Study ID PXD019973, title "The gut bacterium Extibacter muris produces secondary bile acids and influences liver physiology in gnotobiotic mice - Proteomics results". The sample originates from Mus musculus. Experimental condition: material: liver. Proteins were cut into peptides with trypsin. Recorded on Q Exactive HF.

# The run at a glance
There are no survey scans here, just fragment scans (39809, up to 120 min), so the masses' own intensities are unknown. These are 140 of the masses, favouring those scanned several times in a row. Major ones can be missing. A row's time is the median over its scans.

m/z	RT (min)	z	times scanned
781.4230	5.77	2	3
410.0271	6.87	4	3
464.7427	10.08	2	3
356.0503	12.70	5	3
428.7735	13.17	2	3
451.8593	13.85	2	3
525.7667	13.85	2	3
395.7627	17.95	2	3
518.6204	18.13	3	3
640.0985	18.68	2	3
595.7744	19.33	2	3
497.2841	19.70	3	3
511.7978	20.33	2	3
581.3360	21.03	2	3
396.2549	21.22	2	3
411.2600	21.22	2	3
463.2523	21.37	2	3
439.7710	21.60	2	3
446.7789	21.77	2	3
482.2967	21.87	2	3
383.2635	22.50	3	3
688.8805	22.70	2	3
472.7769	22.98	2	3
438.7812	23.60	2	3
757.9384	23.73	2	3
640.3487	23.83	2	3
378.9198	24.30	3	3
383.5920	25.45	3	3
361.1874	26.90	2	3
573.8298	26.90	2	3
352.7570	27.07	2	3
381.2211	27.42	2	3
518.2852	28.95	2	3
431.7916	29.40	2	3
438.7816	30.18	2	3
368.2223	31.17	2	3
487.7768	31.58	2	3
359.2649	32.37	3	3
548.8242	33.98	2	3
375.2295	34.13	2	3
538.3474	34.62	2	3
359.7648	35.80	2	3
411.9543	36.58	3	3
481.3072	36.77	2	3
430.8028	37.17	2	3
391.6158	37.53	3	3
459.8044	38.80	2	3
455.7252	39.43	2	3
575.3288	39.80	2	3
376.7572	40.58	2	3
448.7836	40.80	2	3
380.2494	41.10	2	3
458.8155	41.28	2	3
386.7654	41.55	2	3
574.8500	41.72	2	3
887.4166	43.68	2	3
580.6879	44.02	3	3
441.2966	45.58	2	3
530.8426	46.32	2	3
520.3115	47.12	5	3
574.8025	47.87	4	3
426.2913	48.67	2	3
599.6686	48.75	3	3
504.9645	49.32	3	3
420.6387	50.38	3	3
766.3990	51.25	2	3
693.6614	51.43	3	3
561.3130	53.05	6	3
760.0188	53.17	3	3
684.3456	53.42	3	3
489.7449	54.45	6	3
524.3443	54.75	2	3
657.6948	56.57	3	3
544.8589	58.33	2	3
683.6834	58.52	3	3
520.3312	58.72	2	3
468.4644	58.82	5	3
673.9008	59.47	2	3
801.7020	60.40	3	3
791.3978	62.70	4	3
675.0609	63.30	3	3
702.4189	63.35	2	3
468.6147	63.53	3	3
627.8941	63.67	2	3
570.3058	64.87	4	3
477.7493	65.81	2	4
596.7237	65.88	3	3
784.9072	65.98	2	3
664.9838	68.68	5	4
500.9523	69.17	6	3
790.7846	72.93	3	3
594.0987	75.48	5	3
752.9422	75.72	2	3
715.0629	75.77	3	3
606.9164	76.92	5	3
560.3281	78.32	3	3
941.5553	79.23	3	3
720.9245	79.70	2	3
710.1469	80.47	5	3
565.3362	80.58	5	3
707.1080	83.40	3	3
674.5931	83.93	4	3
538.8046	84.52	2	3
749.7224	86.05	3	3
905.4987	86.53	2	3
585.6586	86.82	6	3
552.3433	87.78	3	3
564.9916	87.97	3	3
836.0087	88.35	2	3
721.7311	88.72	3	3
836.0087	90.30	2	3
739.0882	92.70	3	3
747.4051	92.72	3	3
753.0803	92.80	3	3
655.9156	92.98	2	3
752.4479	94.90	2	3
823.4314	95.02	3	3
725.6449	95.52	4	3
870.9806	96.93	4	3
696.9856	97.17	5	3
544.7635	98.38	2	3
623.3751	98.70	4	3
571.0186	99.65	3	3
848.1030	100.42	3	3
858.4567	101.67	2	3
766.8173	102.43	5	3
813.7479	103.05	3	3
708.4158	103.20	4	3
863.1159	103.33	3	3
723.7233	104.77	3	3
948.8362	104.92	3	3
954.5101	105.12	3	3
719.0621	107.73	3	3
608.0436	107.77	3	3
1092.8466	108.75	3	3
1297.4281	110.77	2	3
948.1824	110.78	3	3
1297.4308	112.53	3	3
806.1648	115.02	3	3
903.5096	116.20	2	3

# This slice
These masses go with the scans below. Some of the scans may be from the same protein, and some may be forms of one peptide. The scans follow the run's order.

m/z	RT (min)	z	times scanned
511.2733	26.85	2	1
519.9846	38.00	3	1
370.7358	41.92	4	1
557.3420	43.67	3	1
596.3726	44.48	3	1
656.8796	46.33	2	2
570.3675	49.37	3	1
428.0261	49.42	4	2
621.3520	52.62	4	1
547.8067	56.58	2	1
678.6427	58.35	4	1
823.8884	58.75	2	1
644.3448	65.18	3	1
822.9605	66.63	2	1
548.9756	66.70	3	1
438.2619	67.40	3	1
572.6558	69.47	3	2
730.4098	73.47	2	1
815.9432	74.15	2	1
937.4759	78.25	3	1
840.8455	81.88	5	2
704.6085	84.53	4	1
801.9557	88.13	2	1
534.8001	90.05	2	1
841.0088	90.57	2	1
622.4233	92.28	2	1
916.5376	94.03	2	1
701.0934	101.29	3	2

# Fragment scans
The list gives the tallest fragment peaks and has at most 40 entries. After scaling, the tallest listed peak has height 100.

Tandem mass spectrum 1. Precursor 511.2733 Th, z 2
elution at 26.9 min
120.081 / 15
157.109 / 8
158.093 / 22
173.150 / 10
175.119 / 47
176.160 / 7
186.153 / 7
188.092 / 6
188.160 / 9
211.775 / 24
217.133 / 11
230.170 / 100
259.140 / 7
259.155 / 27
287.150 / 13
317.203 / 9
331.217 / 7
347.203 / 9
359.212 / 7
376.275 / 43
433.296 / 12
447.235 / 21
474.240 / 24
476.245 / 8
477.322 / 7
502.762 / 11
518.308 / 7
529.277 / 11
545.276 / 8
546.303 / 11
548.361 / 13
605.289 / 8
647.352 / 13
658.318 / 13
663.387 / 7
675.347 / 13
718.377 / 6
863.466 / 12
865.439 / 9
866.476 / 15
Top candidate: RFLEEATR
Confidence in the match: 99%
From: Carbamoyl-phosphate synthase [ammonia], mitochondrial (Cps1, Q8C196)
Interpreted peaks: imm. F = 120.08, y1-H2O = 157.11, y1-NH3 = 158.09, y1 = 175.12, y2-NH3 = 259.14, b2-NH3 = 287.15, y3 = 347.20, y4 = 476.25, p-NH3²⁺ = 502.76, a4 = 518.31, b4-NH3 = 529.28, b4 = 546.30, y5 = 605.29, a5 = 647.35, b5-NH3 = 658.32, b5 = 675.35, y6 = 718.38, y7 = 865.44

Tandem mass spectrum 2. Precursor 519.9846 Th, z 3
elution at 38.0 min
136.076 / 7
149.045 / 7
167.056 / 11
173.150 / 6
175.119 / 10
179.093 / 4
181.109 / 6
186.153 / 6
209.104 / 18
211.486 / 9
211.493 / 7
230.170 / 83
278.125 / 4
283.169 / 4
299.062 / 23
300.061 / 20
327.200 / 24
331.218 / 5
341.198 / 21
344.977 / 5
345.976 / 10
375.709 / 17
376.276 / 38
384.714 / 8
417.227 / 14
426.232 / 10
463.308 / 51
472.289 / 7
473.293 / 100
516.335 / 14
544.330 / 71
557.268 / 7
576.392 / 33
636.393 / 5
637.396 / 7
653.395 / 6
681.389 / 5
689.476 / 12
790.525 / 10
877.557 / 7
Top candidate: K[+229.1629]DAHSTLLSK[+229.1629]
Confidence in the match: 80%
Also possible: [+229.1629]-KDAHSTLLSK[+229.1629], 15%
From: Protein NipSnap homolog 1 (Nipsnap1, O55125)
Interpreted peaks (best match): AH-CO internal = 181.11, AH internal = 209.10, whole tag = 230.17, b4²⁺ = 341.20, b5-H2O²⁺ = 375.71, y1 = 376.28, b5²⁺ = 384.71, b6-H2O²⁺ = 426.23, y2 = 463.31, b2 = 473.29, a3 = 516.34, b3 = 544.33, y3 = 576.39, a4 = 653.40, b4 = 681.39, y4 = 689.48, y5 = 790.53, y6 = 877.56

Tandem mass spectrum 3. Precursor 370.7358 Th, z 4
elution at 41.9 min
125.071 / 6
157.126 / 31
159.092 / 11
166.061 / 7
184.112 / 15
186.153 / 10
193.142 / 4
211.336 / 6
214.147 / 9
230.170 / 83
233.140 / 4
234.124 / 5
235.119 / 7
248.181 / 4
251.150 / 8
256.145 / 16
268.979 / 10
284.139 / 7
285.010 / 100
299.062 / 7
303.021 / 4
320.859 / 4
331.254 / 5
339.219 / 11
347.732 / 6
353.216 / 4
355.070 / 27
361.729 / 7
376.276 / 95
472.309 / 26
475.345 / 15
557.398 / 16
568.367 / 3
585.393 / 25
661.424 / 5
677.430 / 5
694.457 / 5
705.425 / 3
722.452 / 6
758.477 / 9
Top candidate: [+229.1629]-KNIHPWVK[+229.1629]
Confidence in the match: 50%
Also possible: K[+229.1629]NIHPWVK[+229.1629], 45%
From: Carbamoyl-phosphate synthase [ammonia], mitochondrial (Cps1, Q8C196)
Interpreted peaks (best match): imm. W = 159.09, whole tag = 230.17, b4-NH3²⁺ = 353.22, b4²⁺ = 361.73, y1 = 376.28, b2 = 472.31, y2 = 475.35, a3 = 557.40, b3-NH3 = 568.37, b3 = 585.39, y3 = 661.42, a4 = 694.46, b4-NH3 = 705.43, b4 = 722.45, y4 = 758.48

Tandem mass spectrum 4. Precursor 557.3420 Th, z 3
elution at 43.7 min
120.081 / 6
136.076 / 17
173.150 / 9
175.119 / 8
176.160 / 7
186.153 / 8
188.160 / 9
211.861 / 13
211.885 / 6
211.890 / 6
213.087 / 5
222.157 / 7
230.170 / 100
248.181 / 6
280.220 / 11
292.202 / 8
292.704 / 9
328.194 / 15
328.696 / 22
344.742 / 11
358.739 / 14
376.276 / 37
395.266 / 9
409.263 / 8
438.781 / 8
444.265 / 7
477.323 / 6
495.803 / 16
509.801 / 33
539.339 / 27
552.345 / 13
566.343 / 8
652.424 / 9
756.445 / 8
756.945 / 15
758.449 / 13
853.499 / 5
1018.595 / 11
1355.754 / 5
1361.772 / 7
Top candidate: [+229.1629]-K[+229.1629]ETSNLYK[+229.1629]
Confidence in the match: 99%
From: Protein NipSnap homolog 1 (Nipsnap1, O55125)
Interpreted peaks: imm. Y = 136.08, whole tag = 230.17, b2²⁺ = 358.74, y1 = 376.28, b3²⁺ = 409.26, b4-NH3²⁺ = 444.27, b5²⁺ = 509.80, y2 = 539.34, b6²⁺ = 566.34, y3 = 652.42, y5 = 853.50, b5 = 1018.60

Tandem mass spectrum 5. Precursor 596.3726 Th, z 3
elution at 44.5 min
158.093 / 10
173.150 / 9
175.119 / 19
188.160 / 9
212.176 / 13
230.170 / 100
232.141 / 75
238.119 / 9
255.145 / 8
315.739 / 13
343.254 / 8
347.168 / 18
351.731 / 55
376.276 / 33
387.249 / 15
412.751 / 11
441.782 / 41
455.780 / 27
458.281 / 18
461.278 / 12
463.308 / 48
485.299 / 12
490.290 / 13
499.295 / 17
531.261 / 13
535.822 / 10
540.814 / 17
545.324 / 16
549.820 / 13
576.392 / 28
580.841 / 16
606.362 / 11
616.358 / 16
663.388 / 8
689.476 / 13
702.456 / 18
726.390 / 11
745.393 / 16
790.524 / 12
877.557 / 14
Top candidate: [+229.1629]-K[+229.1629]DAHSTLLSK[+229.1629]
Confidence in the match: 99%
From: Protein NipSnap homolog 1 (Nipsnap1, O55125)
Interpreted peaks: whole tag = 230.17, b2²⁺ = 351.73, y1 = 376.28, b3²⁺ = 387.25, b4²⁺ = 455.78, y2 = 463.31, b5-H2O²⁺ = 490.29, b5²⁺ = 499.30, b6-H2O²⁺ = 540.81, b6²⁺ = 549.82, y3 = 576.39, b7²⁺ = 606.36, y4 = 689.48, b2 = 702.46, y5 = 790.52, y6 = 877.56

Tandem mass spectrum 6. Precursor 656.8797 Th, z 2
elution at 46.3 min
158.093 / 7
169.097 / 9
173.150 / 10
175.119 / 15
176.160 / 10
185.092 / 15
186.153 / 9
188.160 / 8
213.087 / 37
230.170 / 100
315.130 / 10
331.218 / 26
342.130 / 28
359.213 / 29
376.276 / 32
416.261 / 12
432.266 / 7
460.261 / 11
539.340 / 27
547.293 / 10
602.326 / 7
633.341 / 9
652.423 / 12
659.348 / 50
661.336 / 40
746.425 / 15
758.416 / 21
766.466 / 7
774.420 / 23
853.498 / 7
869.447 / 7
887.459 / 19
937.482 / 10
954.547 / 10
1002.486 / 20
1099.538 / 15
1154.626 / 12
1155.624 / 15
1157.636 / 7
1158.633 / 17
Against scan 4, this peptide measures about 357.26 Da lighter. Shared peaks include that scan's y1, y2, y3 and y5. Shifted by that mass: that scan's b5 to 661.34 (b4 here).
Top candidate: [+229.1629]-ETSNLYK[+229.1629]
Confidence in the match: 99%
From: Protein NipSnap homolog 1 (Nipsnap1, O55125)
Interpreted peaks: whole tag = 230.17, a1 = 331.22, b1 = 359.21, y1 = 376.28, a2 = 432.27, b2 = 460.26, y2 = 539.34, b3 = 547.29, a4 = 633.34, y3 = 652.42, b4 = 661.34, a5 = 746.43, y4 = 766.47, b5 = 774.42, y5 = 853.50, b6 = 937.48, y6 = 954.55

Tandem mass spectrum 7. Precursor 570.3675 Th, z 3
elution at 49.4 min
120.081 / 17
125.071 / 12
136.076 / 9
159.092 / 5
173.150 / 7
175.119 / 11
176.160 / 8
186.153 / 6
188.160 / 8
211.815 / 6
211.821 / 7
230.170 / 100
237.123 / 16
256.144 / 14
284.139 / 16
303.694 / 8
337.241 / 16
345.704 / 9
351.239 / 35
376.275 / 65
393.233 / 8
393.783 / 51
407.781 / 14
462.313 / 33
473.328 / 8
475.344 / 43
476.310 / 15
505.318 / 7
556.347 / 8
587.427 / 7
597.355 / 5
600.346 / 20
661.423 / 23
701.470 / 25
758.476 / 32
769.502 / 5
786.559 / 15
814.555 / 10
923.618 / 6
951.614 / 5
Top candidate: [+229.1629]-K[+229.1629]NIHPWVK[+229.1629]
Confidence in the match: 99%
From: Carbamoyl-phosphate synthase [ammonia], mitochondrial (Cps1, Q8C196)
Interpreted peaks: imm. W = 159.09, whole tag = 230.17, PW-CO internal = 256.14, PW internal = 284.14, b2²⁺ = 351.24, y1 = 376.28, b3²⁺ = 407.78, y2 = 475.34, b4²⁺ = 476.31, b1 = 587.43, y3 = 661.42, b2 = 701.47, y4 = 758.48, a3 = 786.56, b3 = 814.56, a4 = 923.62, b4 = 951.61

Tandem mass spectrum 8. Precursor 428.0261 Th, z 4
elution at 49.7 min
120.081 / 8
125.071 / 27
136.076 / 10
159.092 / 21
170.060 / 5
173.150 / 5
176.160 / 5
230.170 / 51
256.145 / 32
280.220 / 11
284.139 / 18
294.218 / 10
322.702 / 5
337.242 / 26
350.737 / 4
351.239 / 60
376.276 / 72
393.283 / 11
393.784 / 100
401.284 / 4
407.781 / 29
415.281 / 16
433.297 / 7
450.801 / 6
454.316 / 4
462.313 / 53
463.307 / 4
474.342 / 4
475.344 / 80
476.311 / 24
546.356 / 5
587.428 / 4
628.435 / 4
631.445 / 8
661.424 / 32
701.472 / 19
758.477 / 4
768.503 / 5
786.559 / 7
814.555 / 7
The same neutral mass as scan 7, in a different charge state and at about the same time. Shared peaks include that scan's b2²⁺, b3, b3²⁺, b4²⁺, y1, y2, y3 and y4.
Top candidate: [+229.1629]-K[+229.1629]NIHPWVK[+229.1629]
Confidence in the match: 99%
From: Carbamoyl-phosphate synthase [ammonia], mitochondrial (Cps1, Q8C196)
Interpreted peaks: imm. W = 159.09, whole tag = 230.17, PW-CO internal = 256.15, PW internal = 284.14, b1²⁺ = 294.22, y3-NH3²⁺ = 322.70, b2²⁺ = 351.24, y1 = 376.28, b3²⁺ = 407.78, y2 = 475.34, b4²⁺ = 476.31, b1 = 587.43, y3 = 661.42, b2 = 701.47, y4 = 758.48, a3 = 786.56, b3 = 814.56

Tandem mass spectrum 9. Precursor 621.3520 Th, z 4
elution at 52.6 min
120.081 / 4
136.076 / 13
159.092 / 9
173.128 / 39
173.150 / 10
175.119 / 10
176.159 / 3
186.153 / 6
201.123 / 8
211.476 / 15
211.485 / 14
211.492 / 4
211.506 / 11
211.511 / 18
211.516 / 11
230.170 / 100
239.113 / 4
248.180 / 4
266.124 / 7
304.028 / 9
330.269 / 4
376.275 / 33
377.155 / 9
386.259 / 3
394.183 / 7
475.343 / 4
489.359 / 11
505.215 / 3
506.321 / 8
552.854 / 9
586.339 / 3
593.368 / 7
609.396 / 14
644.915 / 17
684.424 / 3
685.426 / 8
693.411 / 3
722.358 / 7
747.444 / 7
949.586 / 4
Top candidate: TVQQHQMVNQALK[+229.1629]EEIK[+229.1629]
Confidence in the match: 99%
From: BolA-like protein 3 (Bola3, Q8CEI1)
Interpreted peaks: a2 = 173.13, b2 = 201.12, whole tag = 230.17, y1 = 376.28, QQH internal = 394.18, y2 = 489.36, y5²⁺ = 552.85, y6²⁺ = 609.40, y7²⁺ = 644.92, b6 = 722.36, y4 = 747.44

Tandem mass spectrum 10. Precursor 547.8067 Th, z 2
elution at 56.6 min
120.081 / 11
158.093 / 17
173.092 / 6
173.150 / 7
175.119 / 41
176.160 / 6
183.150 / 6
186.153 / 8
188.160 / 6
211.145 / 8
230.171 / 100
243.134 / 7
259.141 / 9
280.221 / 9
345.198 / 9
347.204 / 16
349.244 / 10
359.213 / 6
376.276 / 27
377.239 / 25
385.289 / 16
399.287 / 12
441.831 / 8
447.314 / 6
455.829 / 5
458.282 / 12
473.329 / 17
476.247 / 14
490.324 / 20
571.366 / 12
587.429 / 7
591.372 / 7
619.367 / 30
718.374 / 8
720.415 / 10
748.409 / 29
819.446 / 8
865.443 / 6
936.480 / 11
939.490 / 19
Relative to scan 1, the neutral mass is about 73.07 Da heavier. The peaks in common include scan 1's y1, y3, y4 and y6. Shifted by that mass: that scan's b4 to 619.37 (b3 here), b5 to 748.41 (b4 here).
Top candidate: [+229.1629]-FLEEATR
Confidence in the match: 99%
From: Carbamoyl-phosphate synthase [ammonia], mitochondrial (Cps1, Q8C196)
Interpreted peaks: imm. F = 120.08, y1-NH3 = 158.09, AT internal = 173.09, y1 = 175.12, whole tag = 230.17, LE internal = 243.13, y2-NH3 = 259.14, y3 = 347.20, a1 = 349.24, b1 = 377.24, y4 = 476.25, b2 = 490.32, a3 = 591.37, b3 = 619.37, y6 = 718.37, a4 = 720.42, b4 = 748.41, b5 = 819.45

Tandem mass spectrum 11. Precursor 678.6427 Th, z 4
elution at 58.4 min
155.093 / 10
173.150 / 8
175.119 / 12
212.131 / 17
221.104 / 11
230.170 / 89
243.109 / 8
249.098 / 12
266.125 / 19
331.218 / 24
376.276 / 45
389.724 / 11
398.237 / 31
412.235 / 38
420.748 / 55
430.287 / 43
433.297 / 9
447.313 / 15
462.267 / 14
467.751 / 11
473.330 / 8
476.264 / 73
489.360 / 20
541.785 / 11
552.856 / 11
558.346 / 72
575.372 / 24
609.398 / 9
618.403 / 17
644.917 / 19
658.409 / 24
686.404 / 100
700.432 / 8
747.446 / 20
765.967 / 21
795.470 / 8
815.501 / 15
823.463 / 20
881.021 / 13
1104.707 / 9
Relative to scan 9, this peptide measures about 229.16 Da heavier. Shared peaks include scan 9's y1, y2, y4, y5²⁺, y6²⁺ and y7²⁺. Shifted by that mass: scan 9's b2 to 430.29.
Top candidate: [+229.1629]-TVQQHQMVNQALK[+229.1629]EEIK[+229.1629]
Confidence in the match: 99%
From: BolA-like protein 3 (Bola3, Q8CEI1)
Interpreted peaks: whole tag = 230.17, NQ internal = 243.11, QH internal = 266.13, b1 = 331.22, y1 = 376.28, b5²⁺ = 412.24, b2 = 430.29, b6-NH3²⁺ = 467.75, b6²⁺ = 476.26, y2 = 489.36, b7²⁺ = 541.79, y5²⁺ = 552.86, b3 = 558.35, y6²⁺ = 609.40, y3 = 618.40, y7²⁺ = 644.92, a4 = 658.41, b4 = 686.40, y8-NH3²⁺ = 700.43, y4 = 747.45, y9²⁺ = 765.97, a5 = 795.47, y10²⁺ = 815.50, b5 = 823.46, y11²⁺ = 881.02, y5 = 1104.71

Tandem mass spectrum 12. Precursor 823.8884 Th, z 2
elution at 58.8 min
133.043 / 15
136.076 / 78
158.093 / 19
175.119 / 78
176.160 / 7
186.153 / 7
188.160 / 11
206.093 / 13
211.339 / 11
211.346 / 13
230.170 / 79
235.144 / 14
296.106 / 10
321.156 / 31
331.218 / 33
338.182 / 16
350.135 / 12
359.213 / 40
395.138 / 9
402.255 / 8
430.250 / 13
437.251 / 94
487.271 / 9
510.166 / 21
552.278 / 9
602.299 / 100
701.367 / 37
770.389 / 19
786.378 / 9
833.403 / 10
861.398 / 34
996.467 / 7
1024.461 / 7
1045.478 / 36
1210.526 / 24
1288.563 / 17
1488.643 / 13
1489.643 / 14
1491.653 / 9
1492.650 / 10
Top candidate: [+229.1629]-EAGDVC[+57.0215]YADVYR
Confidence in the match: 99%
From: Serine/arginine-rich splicing factor 1 (Srsf1, Q6PDM2)
Interpreted peaks: imm. C(cam) = 133.04, imm. Y = 136.08, y1-NH3 = 158.09, y1 = 175.12, whole tag = 230.17, y2-NH3 = 321.16, a1 = 331.22, y2 = 338.18, YAD internal = 350.14, b1 = 359.21, C[+57.0215]YA internal = 395.14, a2 = 402.26, b2 = 430.25, y3 = 437.25, b3 = 487.27, C[+57.0215]YAD internal = 510.17, y4 = 552.28, b4 = 602.30, b5 = 701.37, y6 = 786.38, a6 = 833.40, b6 = 861.40, a7 = 996.47, b7 = 1024.46, y8 = 1045.48, b9 = 1210.53, y11 = 1288.56

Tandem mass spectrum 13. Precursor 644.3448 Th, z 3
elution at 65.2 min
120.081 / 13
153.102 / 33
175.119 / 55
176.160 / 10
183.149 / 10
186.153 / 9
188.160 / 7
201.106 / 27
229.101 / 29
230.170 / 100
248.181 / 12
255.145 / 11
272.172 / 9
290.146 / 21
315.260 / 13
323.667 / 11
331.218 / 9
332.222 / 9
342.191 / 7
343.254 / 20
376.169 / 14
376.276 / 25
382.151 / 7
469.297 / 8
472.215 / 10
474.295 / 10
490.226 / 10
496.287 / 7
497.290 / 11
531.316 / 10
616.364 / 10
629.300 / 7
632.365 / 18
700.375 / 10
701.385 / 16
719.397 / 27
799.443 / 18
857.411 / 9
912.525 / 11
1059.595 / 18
Top candidate: [+229.1629]-IMGTSPLQIDRAEDR
Confidence in the match: 99%
From: Carbamoyl-phosphate synthase [ammonia], mitochondrial (Cps1, Q8C196)
Interpreted peaks: y1 = 175.12, whole tag = 230.17, y2 = 290.15, a1 = 315.26, y5²⁺ = 323.67, b1 = 343.25, y4-H2O = 472.22, b2 = 474.30, y4 = 490.23, b3 = 531.32, y5-NH3 = 629.30, b4 = 632.37, b5-H2O = 701.39, b5 = 719.40, y7-NH3 = 857.41

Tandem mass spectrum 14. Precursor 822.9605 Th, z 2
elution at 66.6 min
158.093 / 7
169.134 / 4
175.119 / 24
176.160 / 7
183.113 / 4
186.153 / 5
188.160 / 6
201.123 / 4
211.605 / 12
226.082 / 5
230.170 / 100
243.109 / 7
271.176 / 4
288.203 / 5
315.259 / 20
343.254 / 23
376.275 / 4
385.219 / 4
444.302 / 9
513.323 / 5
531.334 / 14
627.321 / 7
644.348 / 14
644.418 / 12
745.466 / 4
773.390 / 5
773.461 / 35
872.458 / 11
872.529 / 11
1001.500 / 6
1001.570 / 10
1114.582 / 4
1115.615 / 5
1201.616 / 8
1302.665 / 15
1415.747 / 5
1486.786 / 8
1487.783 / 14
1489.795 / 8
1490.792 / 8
Top candidate: [+229.1629]-ITSLEVENQNLR
Confidence in the match: 99%
From: Elongation factor 1-delta (Eef1d, P57776)
Interpreted peaks: y1-NH3 = 158.09, y1 = 175.12, SL-H2O internal = 183.11, SL internal = 201.12, whole tag = 230.17, NQ internal = 243.11, y2-NH3 = 271.18, y2 = 288.20, a1 = 315.26, b1 = 343.25, y3-NH3 = 385.22, b2 = 444.30, b3-H2O = 513.32, b3 = 531.33, y5-NH3 = 627.32, y5 = 644.35, b4 = 644.42, a5 = 745.47, y6 = 773.39, b5 = 773.46, y7 = 872.46, b6 = 872.53, y8 = 1001.50, b7 = 1001.57, y9 = 1114.58, b8 = 1115.62, y10 = 1201.62, y11 = 1302.67

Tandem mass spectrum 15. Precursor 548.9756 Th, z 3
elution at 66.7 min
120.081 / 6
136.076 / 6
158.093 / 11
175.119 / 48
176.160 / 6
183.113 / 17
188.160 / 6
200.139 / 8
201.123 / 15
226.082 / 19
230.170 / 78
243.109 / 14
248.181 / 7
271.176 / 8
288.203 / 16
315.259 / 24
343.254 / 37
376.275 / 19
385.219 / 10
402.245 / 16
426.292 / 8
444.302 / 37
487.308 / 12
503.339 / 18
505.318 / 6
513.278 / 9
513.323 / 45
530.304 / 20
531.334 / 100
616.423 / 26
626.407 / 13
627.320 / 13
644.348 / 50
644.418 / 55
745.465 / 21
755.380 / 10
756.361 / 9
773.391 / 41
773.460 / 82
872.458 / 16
The same neutral mass as scan 14, in a different charge state and at about the same time. Shared peaks include that scan's b3, b4, b5, y1, y2, y5, y6 and y7.
Top candidate: [+229.1629]-ITSLEVENQNLR
Confidence in the match: 99%
From: Elongation factor 1-delta (Eef1d, P57776)
Interpreted peaks: y1-NH3 = 158.09, y1 = 175.12, SL-H2O internal = 183.11, SL internal = 201.12, whole tag = 230.17, NQ internal = 243.11, y2-NH3 = 271.18, y2 = 288.20, a1 = 315.26, b1 = 343.25, y3-NH3 = 385.22, y3 = 402.25, b2-H2O = 426.29, b2 = 444.30, a3 = 503.34, y4-NH3 = 513.28, b3-H2O = 513.32, y4 = 530.30, b3 = 531.33, a4 = 616.42, b4-H2O = 626.41, y5-NH3 = 627.32, y5 = 644.35, b4 = 644.42, a5 = 745.47, y6-H2O = 755.38, y6-NH3 = 756.36, y6 = 773.39, b5 = 773.46, y7 = 872.46

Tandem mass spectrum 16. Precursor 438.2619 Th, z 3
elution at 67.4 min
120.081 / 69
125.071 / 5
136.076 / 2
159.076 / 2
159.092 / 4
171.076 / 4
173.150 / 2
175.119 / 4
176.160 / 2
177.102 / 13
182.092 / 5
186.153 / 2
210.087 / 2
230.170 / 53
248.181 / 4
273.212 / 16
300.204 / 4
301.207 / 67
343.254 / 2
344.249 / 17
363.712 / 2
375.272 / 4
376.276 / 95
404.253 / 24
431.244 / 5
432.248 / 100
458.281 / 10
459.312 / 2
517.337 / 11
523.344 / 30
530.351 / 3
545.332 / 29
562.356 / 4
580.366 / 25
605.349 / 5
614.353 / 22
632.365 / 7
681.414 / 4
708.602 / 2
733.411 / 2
Top candidate: [+229.1629]-AMLSTGFK[+229.1629]
Confidence in the match: 99%
From: Carbamoyl-phosphate synthase [ammonia], mitochondrial (Cps1, Q8C196) (or a close relative)
Interpreted peaks: imm. F = 120.08, TG internal = 159.08, whole tag = 230.17, a1 = 273.21, b1 = 301.21, y1 = 376.28, a2 = 404.25, b2 = 432.25, a3 = 517.34, y2 = 523.34, b3 = 545.33, y3-H2O = 562.36, y3 = 580.37, b4-H2O = 614.35, b4 = 632.37, y4 = 681.41, b5 = 733.41

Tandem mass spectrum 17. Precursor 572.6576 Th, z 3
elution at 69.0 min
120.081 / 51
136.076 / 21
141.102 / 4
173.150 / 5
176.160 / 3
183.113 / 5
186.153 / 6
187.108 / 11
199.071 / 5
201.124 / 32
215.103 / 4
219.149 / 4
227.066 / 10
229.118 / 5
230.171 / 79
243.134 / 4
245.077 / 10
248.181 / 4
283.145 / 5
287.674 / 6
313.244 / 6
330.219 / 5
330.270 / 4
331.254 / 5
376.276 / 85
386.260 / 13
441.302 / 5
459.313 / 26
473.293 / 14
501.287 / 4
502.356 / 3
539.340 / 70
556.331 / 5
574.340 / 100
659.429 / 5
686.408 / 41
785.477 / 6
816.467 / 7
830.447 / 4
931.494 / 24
Top candidate: TK[+229.1629]DIEDVFYK[+229.1629]
Confidence in the match: 99%
From: Serine/arginine-rich splicing factor 1 (Srsf1, Q6PDM2)
Interpreted peaks: imm. F = 120.08, imm. Y = 136.08, DV-CO internal = 187.11, DI-CO internal = 201.12, DV internal = 215.10, ED-H2O internal = 227.07, DI internal = 229.12, whole tag = 230.17, IE internal = 243.13, ED internal = 245.08, b3²⁺ = 287.67, y1 = 376.28, b2-H2O = 441.30, b2 = 459.31, K[+229.1629]D internal = 473.29, y2 = 539.34, b3-H2O = 556.33, b3 = 574.34, y3 = 686.41, y4 = 785.48, b5 = 816.47, b6 = 931.49

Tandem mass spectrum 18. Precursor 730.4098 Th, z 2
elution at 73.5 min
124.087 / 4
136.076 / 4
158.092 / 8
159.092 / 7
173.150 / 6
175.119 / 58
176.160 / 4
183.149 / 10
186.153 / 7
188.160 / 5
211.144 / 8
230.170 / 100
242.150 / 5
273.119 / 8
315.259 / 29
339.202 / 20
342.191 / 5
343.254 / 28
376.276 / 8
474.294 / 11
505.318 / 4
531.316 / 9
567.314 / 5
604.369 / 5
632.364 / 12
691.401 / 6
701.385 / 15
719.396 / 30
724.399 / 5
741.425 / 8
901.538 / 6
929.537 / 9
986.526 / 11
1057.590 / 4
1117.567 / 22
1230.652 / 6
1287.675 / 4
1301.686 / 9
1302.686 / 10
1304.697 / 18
Against scan 13, the neutral mass is about 471.21 Da lighter. Recurring here: that scan's b1, b2, b3, b4, b5 and y1.
Top candidate: [+229.1629]-IMGTSPLQIDR
Confidence in the match: 99%
From: Carbamoyl-phosphate synthase [ammonia], mitochondrial (Cps1, Q8C196)
Interpreted peaks: y1-NH3 = 158.09, y1 = 175.12, PL-CO internal = 183.15, PL internal = 211.14, whole tag = 230.17, LQ internal = 242.15, y2-NH3 = 273.12, a1 = 315.26, PLQ internal = 339.20, b1 = 343.25, b2 = 474.29, b3 = 531.32, PLQID internal = 567.31, a4 = 604.37, b4 = 632.36, a5 = 691.40, b5-H2O = 701.39, b5 = 719.40, y6-NH3 = 724.40, y6 = 741.43, a7 = 901.54, b7 = 929.54, y9 = 986.53, b8 = 1057.59, y10 = 1117.57

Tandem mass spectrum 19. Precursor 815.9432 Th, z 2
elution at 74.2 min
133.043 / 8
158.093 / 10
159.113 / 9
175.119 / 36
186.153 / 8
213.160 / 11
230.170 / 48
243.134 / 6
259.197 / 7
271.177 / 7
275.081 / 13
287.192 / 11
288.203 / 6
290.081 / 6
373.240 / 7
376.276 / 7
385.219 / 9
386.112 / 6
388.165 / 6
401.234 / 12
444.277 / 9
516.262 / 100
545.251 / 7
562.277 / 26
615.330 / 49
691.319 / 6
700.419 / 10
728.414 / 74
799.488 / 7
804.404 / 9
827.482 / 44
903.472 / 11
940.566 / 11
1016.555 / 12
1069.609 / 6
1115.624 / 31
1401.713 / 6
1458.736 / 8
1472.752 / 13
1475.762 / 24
Top candidate: [+229.1629]-GNDVLVIEC[+57.0215]NLR
Confidence in the match: 99%
From: Carbamoyl-phosphate synthase [ammonia], mitochondrial (Cps1, Q8C196)
Interpreted peaks: imm. C(cam) = 133.04, y1-NH3 = 158.09, y1 = 175.12, VL internal = 213.16, whole tag = 230.17, IE internal = 243.13, a1 = 259.20, y2-NH3 = 271.18, C[+57.0215]N internal = 275.08, b1 = 287.19, y2 = 288.20, EC[+57.0215] internal = 290.08, a2 = 373.24, y3-NH3 = 385.22, C[+57.0215]NL internal = 388.17, b2 = 401.23, b3 = 516.26, y4-NH3 = 545.25, y4 = 562.28, b4 = 615.33, y5 = 691.32, a5 = 700.42, b5 = 728.41, a6 = 799.49, y6 = 804.40, b6 = 827.48, y7 = 903.47, b7 = 940.57, y8 = 1016.56, b8 = 1069.61, y9 = 1115.62

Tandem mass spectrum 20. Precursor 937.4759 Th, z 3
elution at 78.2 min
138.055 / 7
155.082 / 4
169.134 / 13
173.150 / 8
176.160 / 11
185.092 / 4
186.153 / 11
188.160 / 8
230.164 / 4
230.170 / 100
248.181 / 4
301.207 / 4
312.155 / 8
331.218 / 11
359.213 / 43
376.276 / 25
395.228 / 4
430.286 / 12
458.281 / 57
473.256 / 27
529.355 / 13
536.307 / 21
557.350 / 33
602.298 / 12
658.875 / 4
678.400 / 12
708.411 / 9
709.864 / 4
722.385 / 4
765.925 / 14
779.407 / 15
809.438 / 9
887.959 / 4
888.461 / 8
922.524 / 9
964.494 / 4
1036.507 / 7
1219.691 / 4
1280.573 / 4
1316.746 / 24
Top candidate: [+229.1629]-AGDELTK[+229.1629]IEDEDEQGWC[+57.0215]K[+229.1629]
Confidence in the match: 99%
From: Protein kinase C and casein kinase substrate in neurons protein 2 (Pacsin2, Q9WVE8)
Interpreted peaks: whole tag = 230.17, b1 = 301.21, y1 = 376.28, b3 = 473.26, y2 = 536.31, b4 = 602.30, b9²⁺ = 708.41, y3 = 722.39, b10²⁺ = 765.93, y4 = 779.41, b12²⁺ = 887.96, b12²⁺ isotope = 888.46, y6 = 1036.51, y8 = 1280.57

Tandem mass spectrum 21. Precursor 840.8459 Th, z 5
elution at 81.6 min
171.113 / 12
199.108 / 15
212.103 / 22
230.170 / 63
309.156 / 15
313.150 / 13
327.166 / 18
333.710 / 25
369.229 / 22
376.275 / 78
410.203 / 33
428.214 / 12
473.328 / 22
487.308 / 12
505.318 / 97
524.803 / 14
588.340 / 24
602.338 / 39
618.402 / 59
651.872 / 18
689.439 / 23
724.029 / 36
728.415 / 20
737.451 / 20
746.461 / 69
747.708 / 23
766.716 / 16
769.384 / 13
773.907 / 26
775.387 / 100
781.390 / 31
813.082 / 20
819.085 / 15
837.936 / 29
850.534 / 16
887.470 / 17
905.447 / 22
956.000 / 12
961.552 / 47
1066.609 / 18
Top candidate: [+229.1629]-VISHAISEHVEDAGVHSGDATLMLPTQTISQGAIEK[+229.1629]
Confidence in the match: 99%
From: Carbamoyl-phosphate synthase [ammonia], mitochondrial (Cps1, Q8C196)
Interpreted peaks: PT-CO internal = 171.11, PT internal = 199.11, whole tag = 230.17, PTQ-H2O internal = 309.16, PTQ internal = 327.17, b4²⁺ = 333.71, b5²⁺ = 369.23, y1 = 376.28, PTQT internal = 428.21, y2-H2O = 487.31, y2 = 505.32, b8-H2O²⁺ = 524.80, y9²⁺ = 588.34, b9²⁺ = 602.34, y3 = 618.40, b10²⁺ = 651.87, y4 = 689.44, b19³⁺ = 724.03, b5 = 737.45, y5 = 746.46, b20³⁺ = 747.71, b12²⁺ = 773.91, b21³⁺ = 781.39, b22³⁺ = 819.09, b14²⁺ = 837.94, b6 = 850.53, b15²⁺ = 887.47, b16²⁺ = 956.00, y7 = 961.55, b8 = 1066.61

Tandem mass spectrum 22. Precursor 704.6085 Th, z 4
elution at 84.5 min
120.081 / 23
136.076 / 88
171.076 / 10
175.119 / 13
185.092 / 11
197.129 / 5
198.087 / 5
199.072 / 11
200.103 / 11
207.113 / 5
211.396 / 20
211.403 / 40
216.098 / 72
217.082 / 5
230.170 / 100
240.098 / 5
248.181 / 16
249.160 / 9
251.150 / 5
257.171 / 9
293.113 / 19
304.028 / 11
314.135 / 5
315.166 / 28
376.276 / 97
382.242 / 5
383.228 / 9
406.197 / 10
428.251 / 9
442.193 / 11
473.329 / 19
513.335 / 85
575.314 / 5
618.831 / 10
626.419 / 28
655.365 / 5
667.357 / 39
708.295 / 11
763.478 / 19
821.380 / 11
Top candidate: TNVLYELAQYASEPSEQEHLHK[+229.1629]
Confidence in the match: 90%
From: NADPH--cytochrome P450 reductase (Por, P37040)
Interpreted peaks: imm. Y = 136.08, PS internal = 185.09, b2-H2O = 198.09, b2-NH3 = 199.07, AQ internal = 200.10, b2 = 216.10, SE internal = 217.08, whole tag = 230.17, HL internal = 251.15, y2²⁺ = 257.17, YE internal = 293.11, SEP internal = 314.14, b3 = 315.17, y1 = 376.28, y4²⁺ = 382.24, LYE internal = 406.20, b4 = 428.25, PSEQ internal = 442.19, y2 = 513.34, y7²⁺ = 575.31, y8²⁺ = 618.83, y3 = 626.42, y9²⁺ = 667.36, PSEQEH internal = 708.30, y4 = 763.48

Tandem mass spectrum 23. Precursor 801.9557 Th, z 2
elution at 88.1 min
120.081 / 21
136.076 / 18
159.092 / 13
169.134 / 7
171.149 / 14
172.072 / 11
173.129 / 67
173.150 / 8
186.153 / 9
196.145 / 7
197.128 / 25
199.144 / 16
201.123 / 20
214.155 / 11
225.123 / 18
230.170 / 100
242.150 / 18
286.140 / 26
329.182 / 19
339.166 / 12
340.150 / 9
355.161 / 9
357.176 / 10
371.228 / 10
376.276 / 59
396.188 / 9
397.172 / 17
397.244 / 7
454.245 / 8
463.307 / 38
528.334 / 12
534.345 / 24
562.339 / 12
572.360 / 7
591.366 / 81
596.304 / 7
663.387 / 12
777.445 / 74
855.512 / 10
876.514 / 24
Top candidate: SIQLDGLVWGASK[+229.1629]
Confidence in the match: 99%
From: Elongation factor 1-delta (Eef1d, P57776)
Interpreted peaks: imm. W = 159.09, a2 = 173.13, b2 = 201.12, IQ-CO internal = 214.16, whole tag = 230.17, IQ internal = 242.15, LDG internal = 286.14, b3 = 329.18, QLD internal = 357.18, y1 = 376.28, y2 = 463.31, y3 = 534.35, y4 = 591.37, b6-H2O = 596.30, y5 = 777.45, y6 = 876.51

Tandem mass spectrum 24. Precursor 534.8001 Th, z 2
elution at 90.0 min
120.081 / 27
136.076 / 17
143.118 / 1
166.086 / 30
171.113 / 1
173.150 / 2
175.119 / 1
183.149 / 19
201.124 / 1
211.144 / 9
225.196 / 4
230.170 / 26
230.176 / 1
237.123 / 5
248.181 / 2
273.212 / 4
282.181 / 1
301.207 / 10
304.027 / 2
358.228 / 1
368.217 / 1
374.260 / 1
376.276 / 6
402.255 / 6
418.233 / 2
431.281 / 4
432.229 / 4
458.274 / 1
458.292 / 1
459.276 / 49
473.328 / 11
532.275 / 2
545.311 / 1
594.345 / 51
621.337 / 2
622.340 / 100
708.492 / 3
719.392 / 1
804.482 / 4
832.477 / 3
Top candidate: [+229.1629]-ATGYPLAF
Confidence in the match: 99%
From: Carbamoyl-phosphate synthase [ammonia], mitochondrial (Cps1, Q8C196)
Interpreted peaks: imm. F = 120.08, imm. Y = 136.08, y1 = 166.09, PL-CO internal = 183.15, PL internal = 211.14, whole tag = 230.17, y2 = 237.12, a1 = 273.21, PLA internal = 282.18, b1 = 301.21, a2 = 374.26, b2 = 402.26, a3 = 431.28, b3 = 459.28, a4 = 594.35, b4 = 622.34, b5 = 719.39, a6 = 804.48, b6 = 832.48

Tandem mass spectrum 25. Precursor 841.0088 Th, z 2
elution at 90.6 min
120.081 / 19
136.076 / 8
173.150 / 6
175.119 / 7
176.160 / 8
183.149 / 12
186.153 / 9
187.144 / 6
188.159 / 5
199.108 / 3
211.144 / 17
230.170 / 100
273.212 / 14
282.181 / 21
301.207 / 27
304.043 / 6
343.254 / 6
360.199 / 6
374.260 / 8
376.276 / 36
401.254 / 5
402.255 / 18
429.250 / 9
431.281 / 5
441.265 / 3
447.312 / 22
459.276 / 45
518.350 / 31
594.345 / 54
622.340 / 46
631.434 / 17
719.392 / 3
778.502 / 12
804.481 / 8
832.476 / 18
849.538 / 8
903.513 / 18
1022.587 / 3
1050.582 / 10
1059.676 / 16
Against scan 24, the neutral mass is about 612.42 Da heavier. The peaks in common include that scan's b1, b2, b3, b4, b5 and b6. Moved by the same mass: that scan's y1 to 778.50 (y5 here), y2 to 849.54 (y6 here).
Top candidate: [+229.1629]-ATGYPLAFIAAK[+229.1629]
Confidence in the match: 99%
From: Carbamoyl-phosphate synthase [ammonia], mitochondrial (Cps1, Q8C196)
Interpreted peaks: imm. F = 120.08, imm. Y = 136.08, PL-CO internal = 183.15, PL internal = 211.14, whole tag = 230.17, a1 = 273.21, PLA internal = 282.18, b1 = 301.21, a2 = 374.26, y1 = 376.28, b2 = 402.26, PLAF internal = 429.25, a3 = 431.28, b3-H2O = 441.27, y2 = 447.31, b3 = 459.28, y3 = 518.35, a4 = 594.35, b4 = 622.34, y4 = 631.43, b5 = 719.39, y5 = 778.50, a6 = 804.48, b6 = 832.48, y6 = 849.54, b7 = 903.51, a8 = 1022.59, b8 = 1050.58, y8 = 1059.68

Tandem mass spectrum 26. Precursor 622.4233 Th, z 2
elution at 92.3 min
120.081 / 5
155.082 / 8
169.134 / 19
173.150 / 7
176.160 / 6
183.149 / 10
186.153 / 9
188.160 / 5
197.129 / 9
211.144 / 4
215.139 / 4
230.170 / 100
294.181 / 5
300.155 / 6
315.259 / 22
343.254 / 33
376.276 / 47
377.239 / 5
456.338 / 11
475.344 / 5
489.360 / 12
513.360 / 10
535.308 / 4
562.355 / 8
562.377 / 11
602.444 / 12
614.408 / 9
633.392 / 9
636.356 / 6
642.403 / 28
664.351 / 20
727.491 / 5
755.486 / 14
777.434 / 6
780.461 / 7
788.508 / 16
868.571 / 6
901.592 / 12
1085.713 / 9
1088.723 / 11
Top candidate: [+229.1629]-LLGELLK[+229.1629]
Confidence in the match: 70%
Also possible: [+229.1629]-IIGELLK[+229.1629], 25%
From: Transaldolase (Taldo1, Q93092) (or a close relative)
Interpreted peaks (best match): whole tag = 230.17, LGE internal = 300.16, a1 = 315.26, b1 = 343.25, y1 = 376.28, b2 = 456.34, y2 = 489.36, b3 = 513.36, y3 = 602.44, a4 = 614.41, b4 = 642.40, a5 = 727.49, b5 = 755.49, y5 = 788.51, b6 = 868.57, y6 = 901.59
Probable co-eluting peptide: [+229.1629]-FASEITPITISVK[+229.1629] [z=3] - y2 = 475.34, b3 = 535.31, y3 = 562.38, b4 = 664.35, b5 = 777.43

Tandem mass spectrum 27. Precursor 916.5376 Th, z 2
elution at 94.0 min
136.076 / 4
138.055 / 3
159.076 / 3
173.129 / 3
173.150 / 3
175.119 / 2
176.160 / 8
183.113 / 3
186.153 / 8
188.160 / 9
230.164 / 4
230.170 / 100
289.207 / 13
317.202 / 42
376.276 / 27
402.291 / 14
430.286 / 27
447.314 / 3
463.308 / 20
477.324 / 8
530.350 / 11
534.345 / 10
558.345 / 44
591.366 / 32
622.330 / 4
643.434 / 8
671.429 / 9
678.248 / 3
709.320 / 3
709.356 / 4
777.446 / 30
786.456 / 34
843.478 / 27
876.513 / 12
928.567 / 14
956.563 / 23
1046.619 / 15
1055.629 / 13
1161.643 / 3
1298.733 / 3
Against scan 23, this peptide measures about 229.16 Da heavier. Shared peaks include that scan's y1, y2, y3, y4, y5 and y6. Shifted by that mass: scan 23's b2 to 430.29, b3 to 558.35.
Top candidate: [+229.1629]-SIQLDGLVWGASK[+229.1629]
Confidence in the match: 99%
From: Elongation factor 1-delta (Eef1d, P57776)
Interpreted peaks: AS internal = 159.08, whole tag = 230.17, a1 = 289.21, b1 = 317.20, y1 = 376.28, a2 = 402.29, b2 = 430.29, y2 = 463.31, a3 = 530.35, y3 = 534.35, b3 = 558.35, y4 = 591.37, a4 = 643.43, b4 = 671.43, y5 = 777.45, b5 = 786.46, b6 = 843.48, y6 = 876.51, a7 = 928.57, b7 = 956.56, y8 = 1046.62, b8 = 1055.63, y9 = 1161.64, b10 = 1298.73

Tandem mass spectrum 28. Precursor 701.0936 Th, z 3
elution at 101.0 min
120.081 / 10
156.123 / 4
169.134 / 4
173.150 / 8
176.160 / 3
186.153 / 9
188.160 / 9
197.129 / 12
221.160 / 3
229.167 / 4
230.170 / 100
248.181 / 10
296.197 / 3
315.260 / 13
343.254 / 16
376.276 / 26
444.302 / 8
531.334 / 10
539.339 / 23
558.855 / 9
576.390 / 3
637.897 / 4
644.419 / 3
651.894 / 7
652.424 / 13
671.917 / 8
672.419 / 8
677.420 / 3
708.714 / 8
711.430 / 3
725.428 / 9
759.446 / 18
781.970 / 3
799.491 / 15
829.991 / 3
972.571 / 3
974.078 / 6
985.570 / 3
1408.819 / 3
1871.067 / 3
Top candidate: [+229.1629]-LTSIDK[+229.1629]WFLYK[+229.1629]
Confidence in the match: 99%
From: Carbamoyl-phosphate synthase [ammonia], mitochondrial (Cps1, Q8C196)
Interpreted peaks: imm. F = 120.08, whole tag = 230.17, a1 = 315.26, b1 = 343.25, y1 = 376.28, b2 = 444.30, b3 = 531.33, y2 = 539.34, b6²⁺ = 558.86, b4 = 644.42, b7²⁺ = 651.89, y3 = 652.42, y6²⁺ = 671.92, y6²⁺ isotope = 672.42, b8²⁺ = 725.43, b5 = 759.45, b9²⁺ = 781.97, y4 = 799.49, y5 = 985.57

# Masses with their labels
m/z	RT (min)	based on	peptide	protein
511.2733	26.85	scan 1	RFLEEATR	Cps1
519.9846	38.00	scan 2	K[+229.1629]DAHSTLLSK[+229.1629] (site uncertain)	Nipsnap1
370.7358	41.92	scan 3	[+229.1629]-KNIHPWVK[+229.1629] (site uncertain)	Cps1
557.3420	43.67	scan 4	[+229.1629]-K[+229.1629]ETSNLYK[+229.1629]	Nipsnap1
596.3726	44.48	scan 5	[+229.1629]-K[+229.1629]DAHSTLLSK[+229.1629]	Nipsnap1
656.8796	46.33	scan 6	[+229.1629]-ETSNLYK[+229.1629]	Nipsnap1
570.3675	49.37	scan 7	[+229.1629]-K[+229.1629]NIHPWVK[+229.1629]	Cps1
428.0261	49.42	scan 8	[+229.1629]-K[+229.1629]NIHPWVK[+229.1629]	Cps1
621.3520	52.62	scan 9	TVQQHQMVNQALK[+229.1629]EEIK[+229.1629]	Bola3
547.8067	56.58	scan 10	[+229.1629]-FLEEATR	Cps1
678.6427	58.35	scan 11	[+229.1629]-TVQQHQMVNQALK[+229.1629]EEIK[+229.1629]	Bola3
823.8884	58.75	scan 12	[+229.1629]-EAGDVC[+57.0215]YADVYR	Srsf1
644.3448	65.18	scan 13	[+229.1629]-IMGTSPLQIDRAEDR	Cps1
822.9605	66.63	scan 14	[+229.1629]-ITSLEVENQNLR	Eef1d
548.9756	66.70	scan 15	[+229.1629]-ITSLEVENQNLR	Eef1d
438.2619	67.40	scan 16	[+229.1629]-AMLSTGFK[+229.1629]	Cps1 (or a close relative)
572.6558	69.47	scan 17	TK[+229.1629]DIEDVFYK[+229.1629]	Srsf1
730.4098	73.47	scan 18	[+229.1629]-IMGTSPLQIDR	Cps1
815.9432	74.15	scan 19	[+229.1629]-GNDVLVIEC[+57.0215]NLR	Cps1
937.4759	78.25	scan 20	[+229.1629]-AGDELTK[+229.1629]IEDEDEQGWC[+57.0215]K[+229.1629]	Pacsin2
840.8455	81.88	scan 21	[+229.1629]-VISHAISEHVEDAGVHSGDATLMLPTQTISQGAIEK[+229.1629]	Cps1
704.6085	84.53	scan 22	TNVLYELAQYASEPSEQEHLHK[+229.1629]	Por
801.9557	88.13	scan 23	SIQLDGLVWGASK[+229.1629]	Eef1d
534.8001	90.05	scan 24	[+229.1629]-ATGYPLAF	Cps1
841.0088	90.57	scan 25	[+229.1629]-ATGYPLAFIAAK[+229.1629]	Cps1
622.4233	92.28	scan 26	[+229.1629]-LLGELLK[+229.1629] (I or L uncertain)	Taldo1 (or a close relative)
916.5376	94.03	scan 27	[+229.1629]-SIQLDGLVWGASK[+229.1629]	Eef1d
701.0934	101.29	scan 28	[+229.1629]-LTSIDK[+229.1629]WFLYK[+229.1629]	Cps1

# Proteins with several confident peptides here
- Scans 1, 3, 7, 8, 10, 13, 16, 18, 19, 21, 24, 25 and 28: 11 peptides of Carbamoyl-phosphate synthase [ammonia], mitochondrial (Cps1, Q8C196). These scans cover residues 729-740, 870-880, 935-942, 1075-1089, 1150-1157, 1187-1222, 1248-1259 and 1349-1356 of its 1500 residues. 1 of the peptides could also come from a close relative.
- Scans 2, 4, 5 and 6: 3 peptides of Protein NipSnap homolog 1 (Nipsnap1, O55125). These scans cover residues 56-73 of its 284 residues.
- Scans 12 and 17: 2 peptides of Serine/arginine-rich splicing factor 1 (Srsf1, Q6PDM2). These scans cover residues 29-38 and 143-154 of its 248 residues.
- Scans 14, 15, 23 and 27: 2 peptides of Elongation factor 1-delta (Eef1d, P57776). These scans cover residues 84-95 and 220-232 of its 281 residues.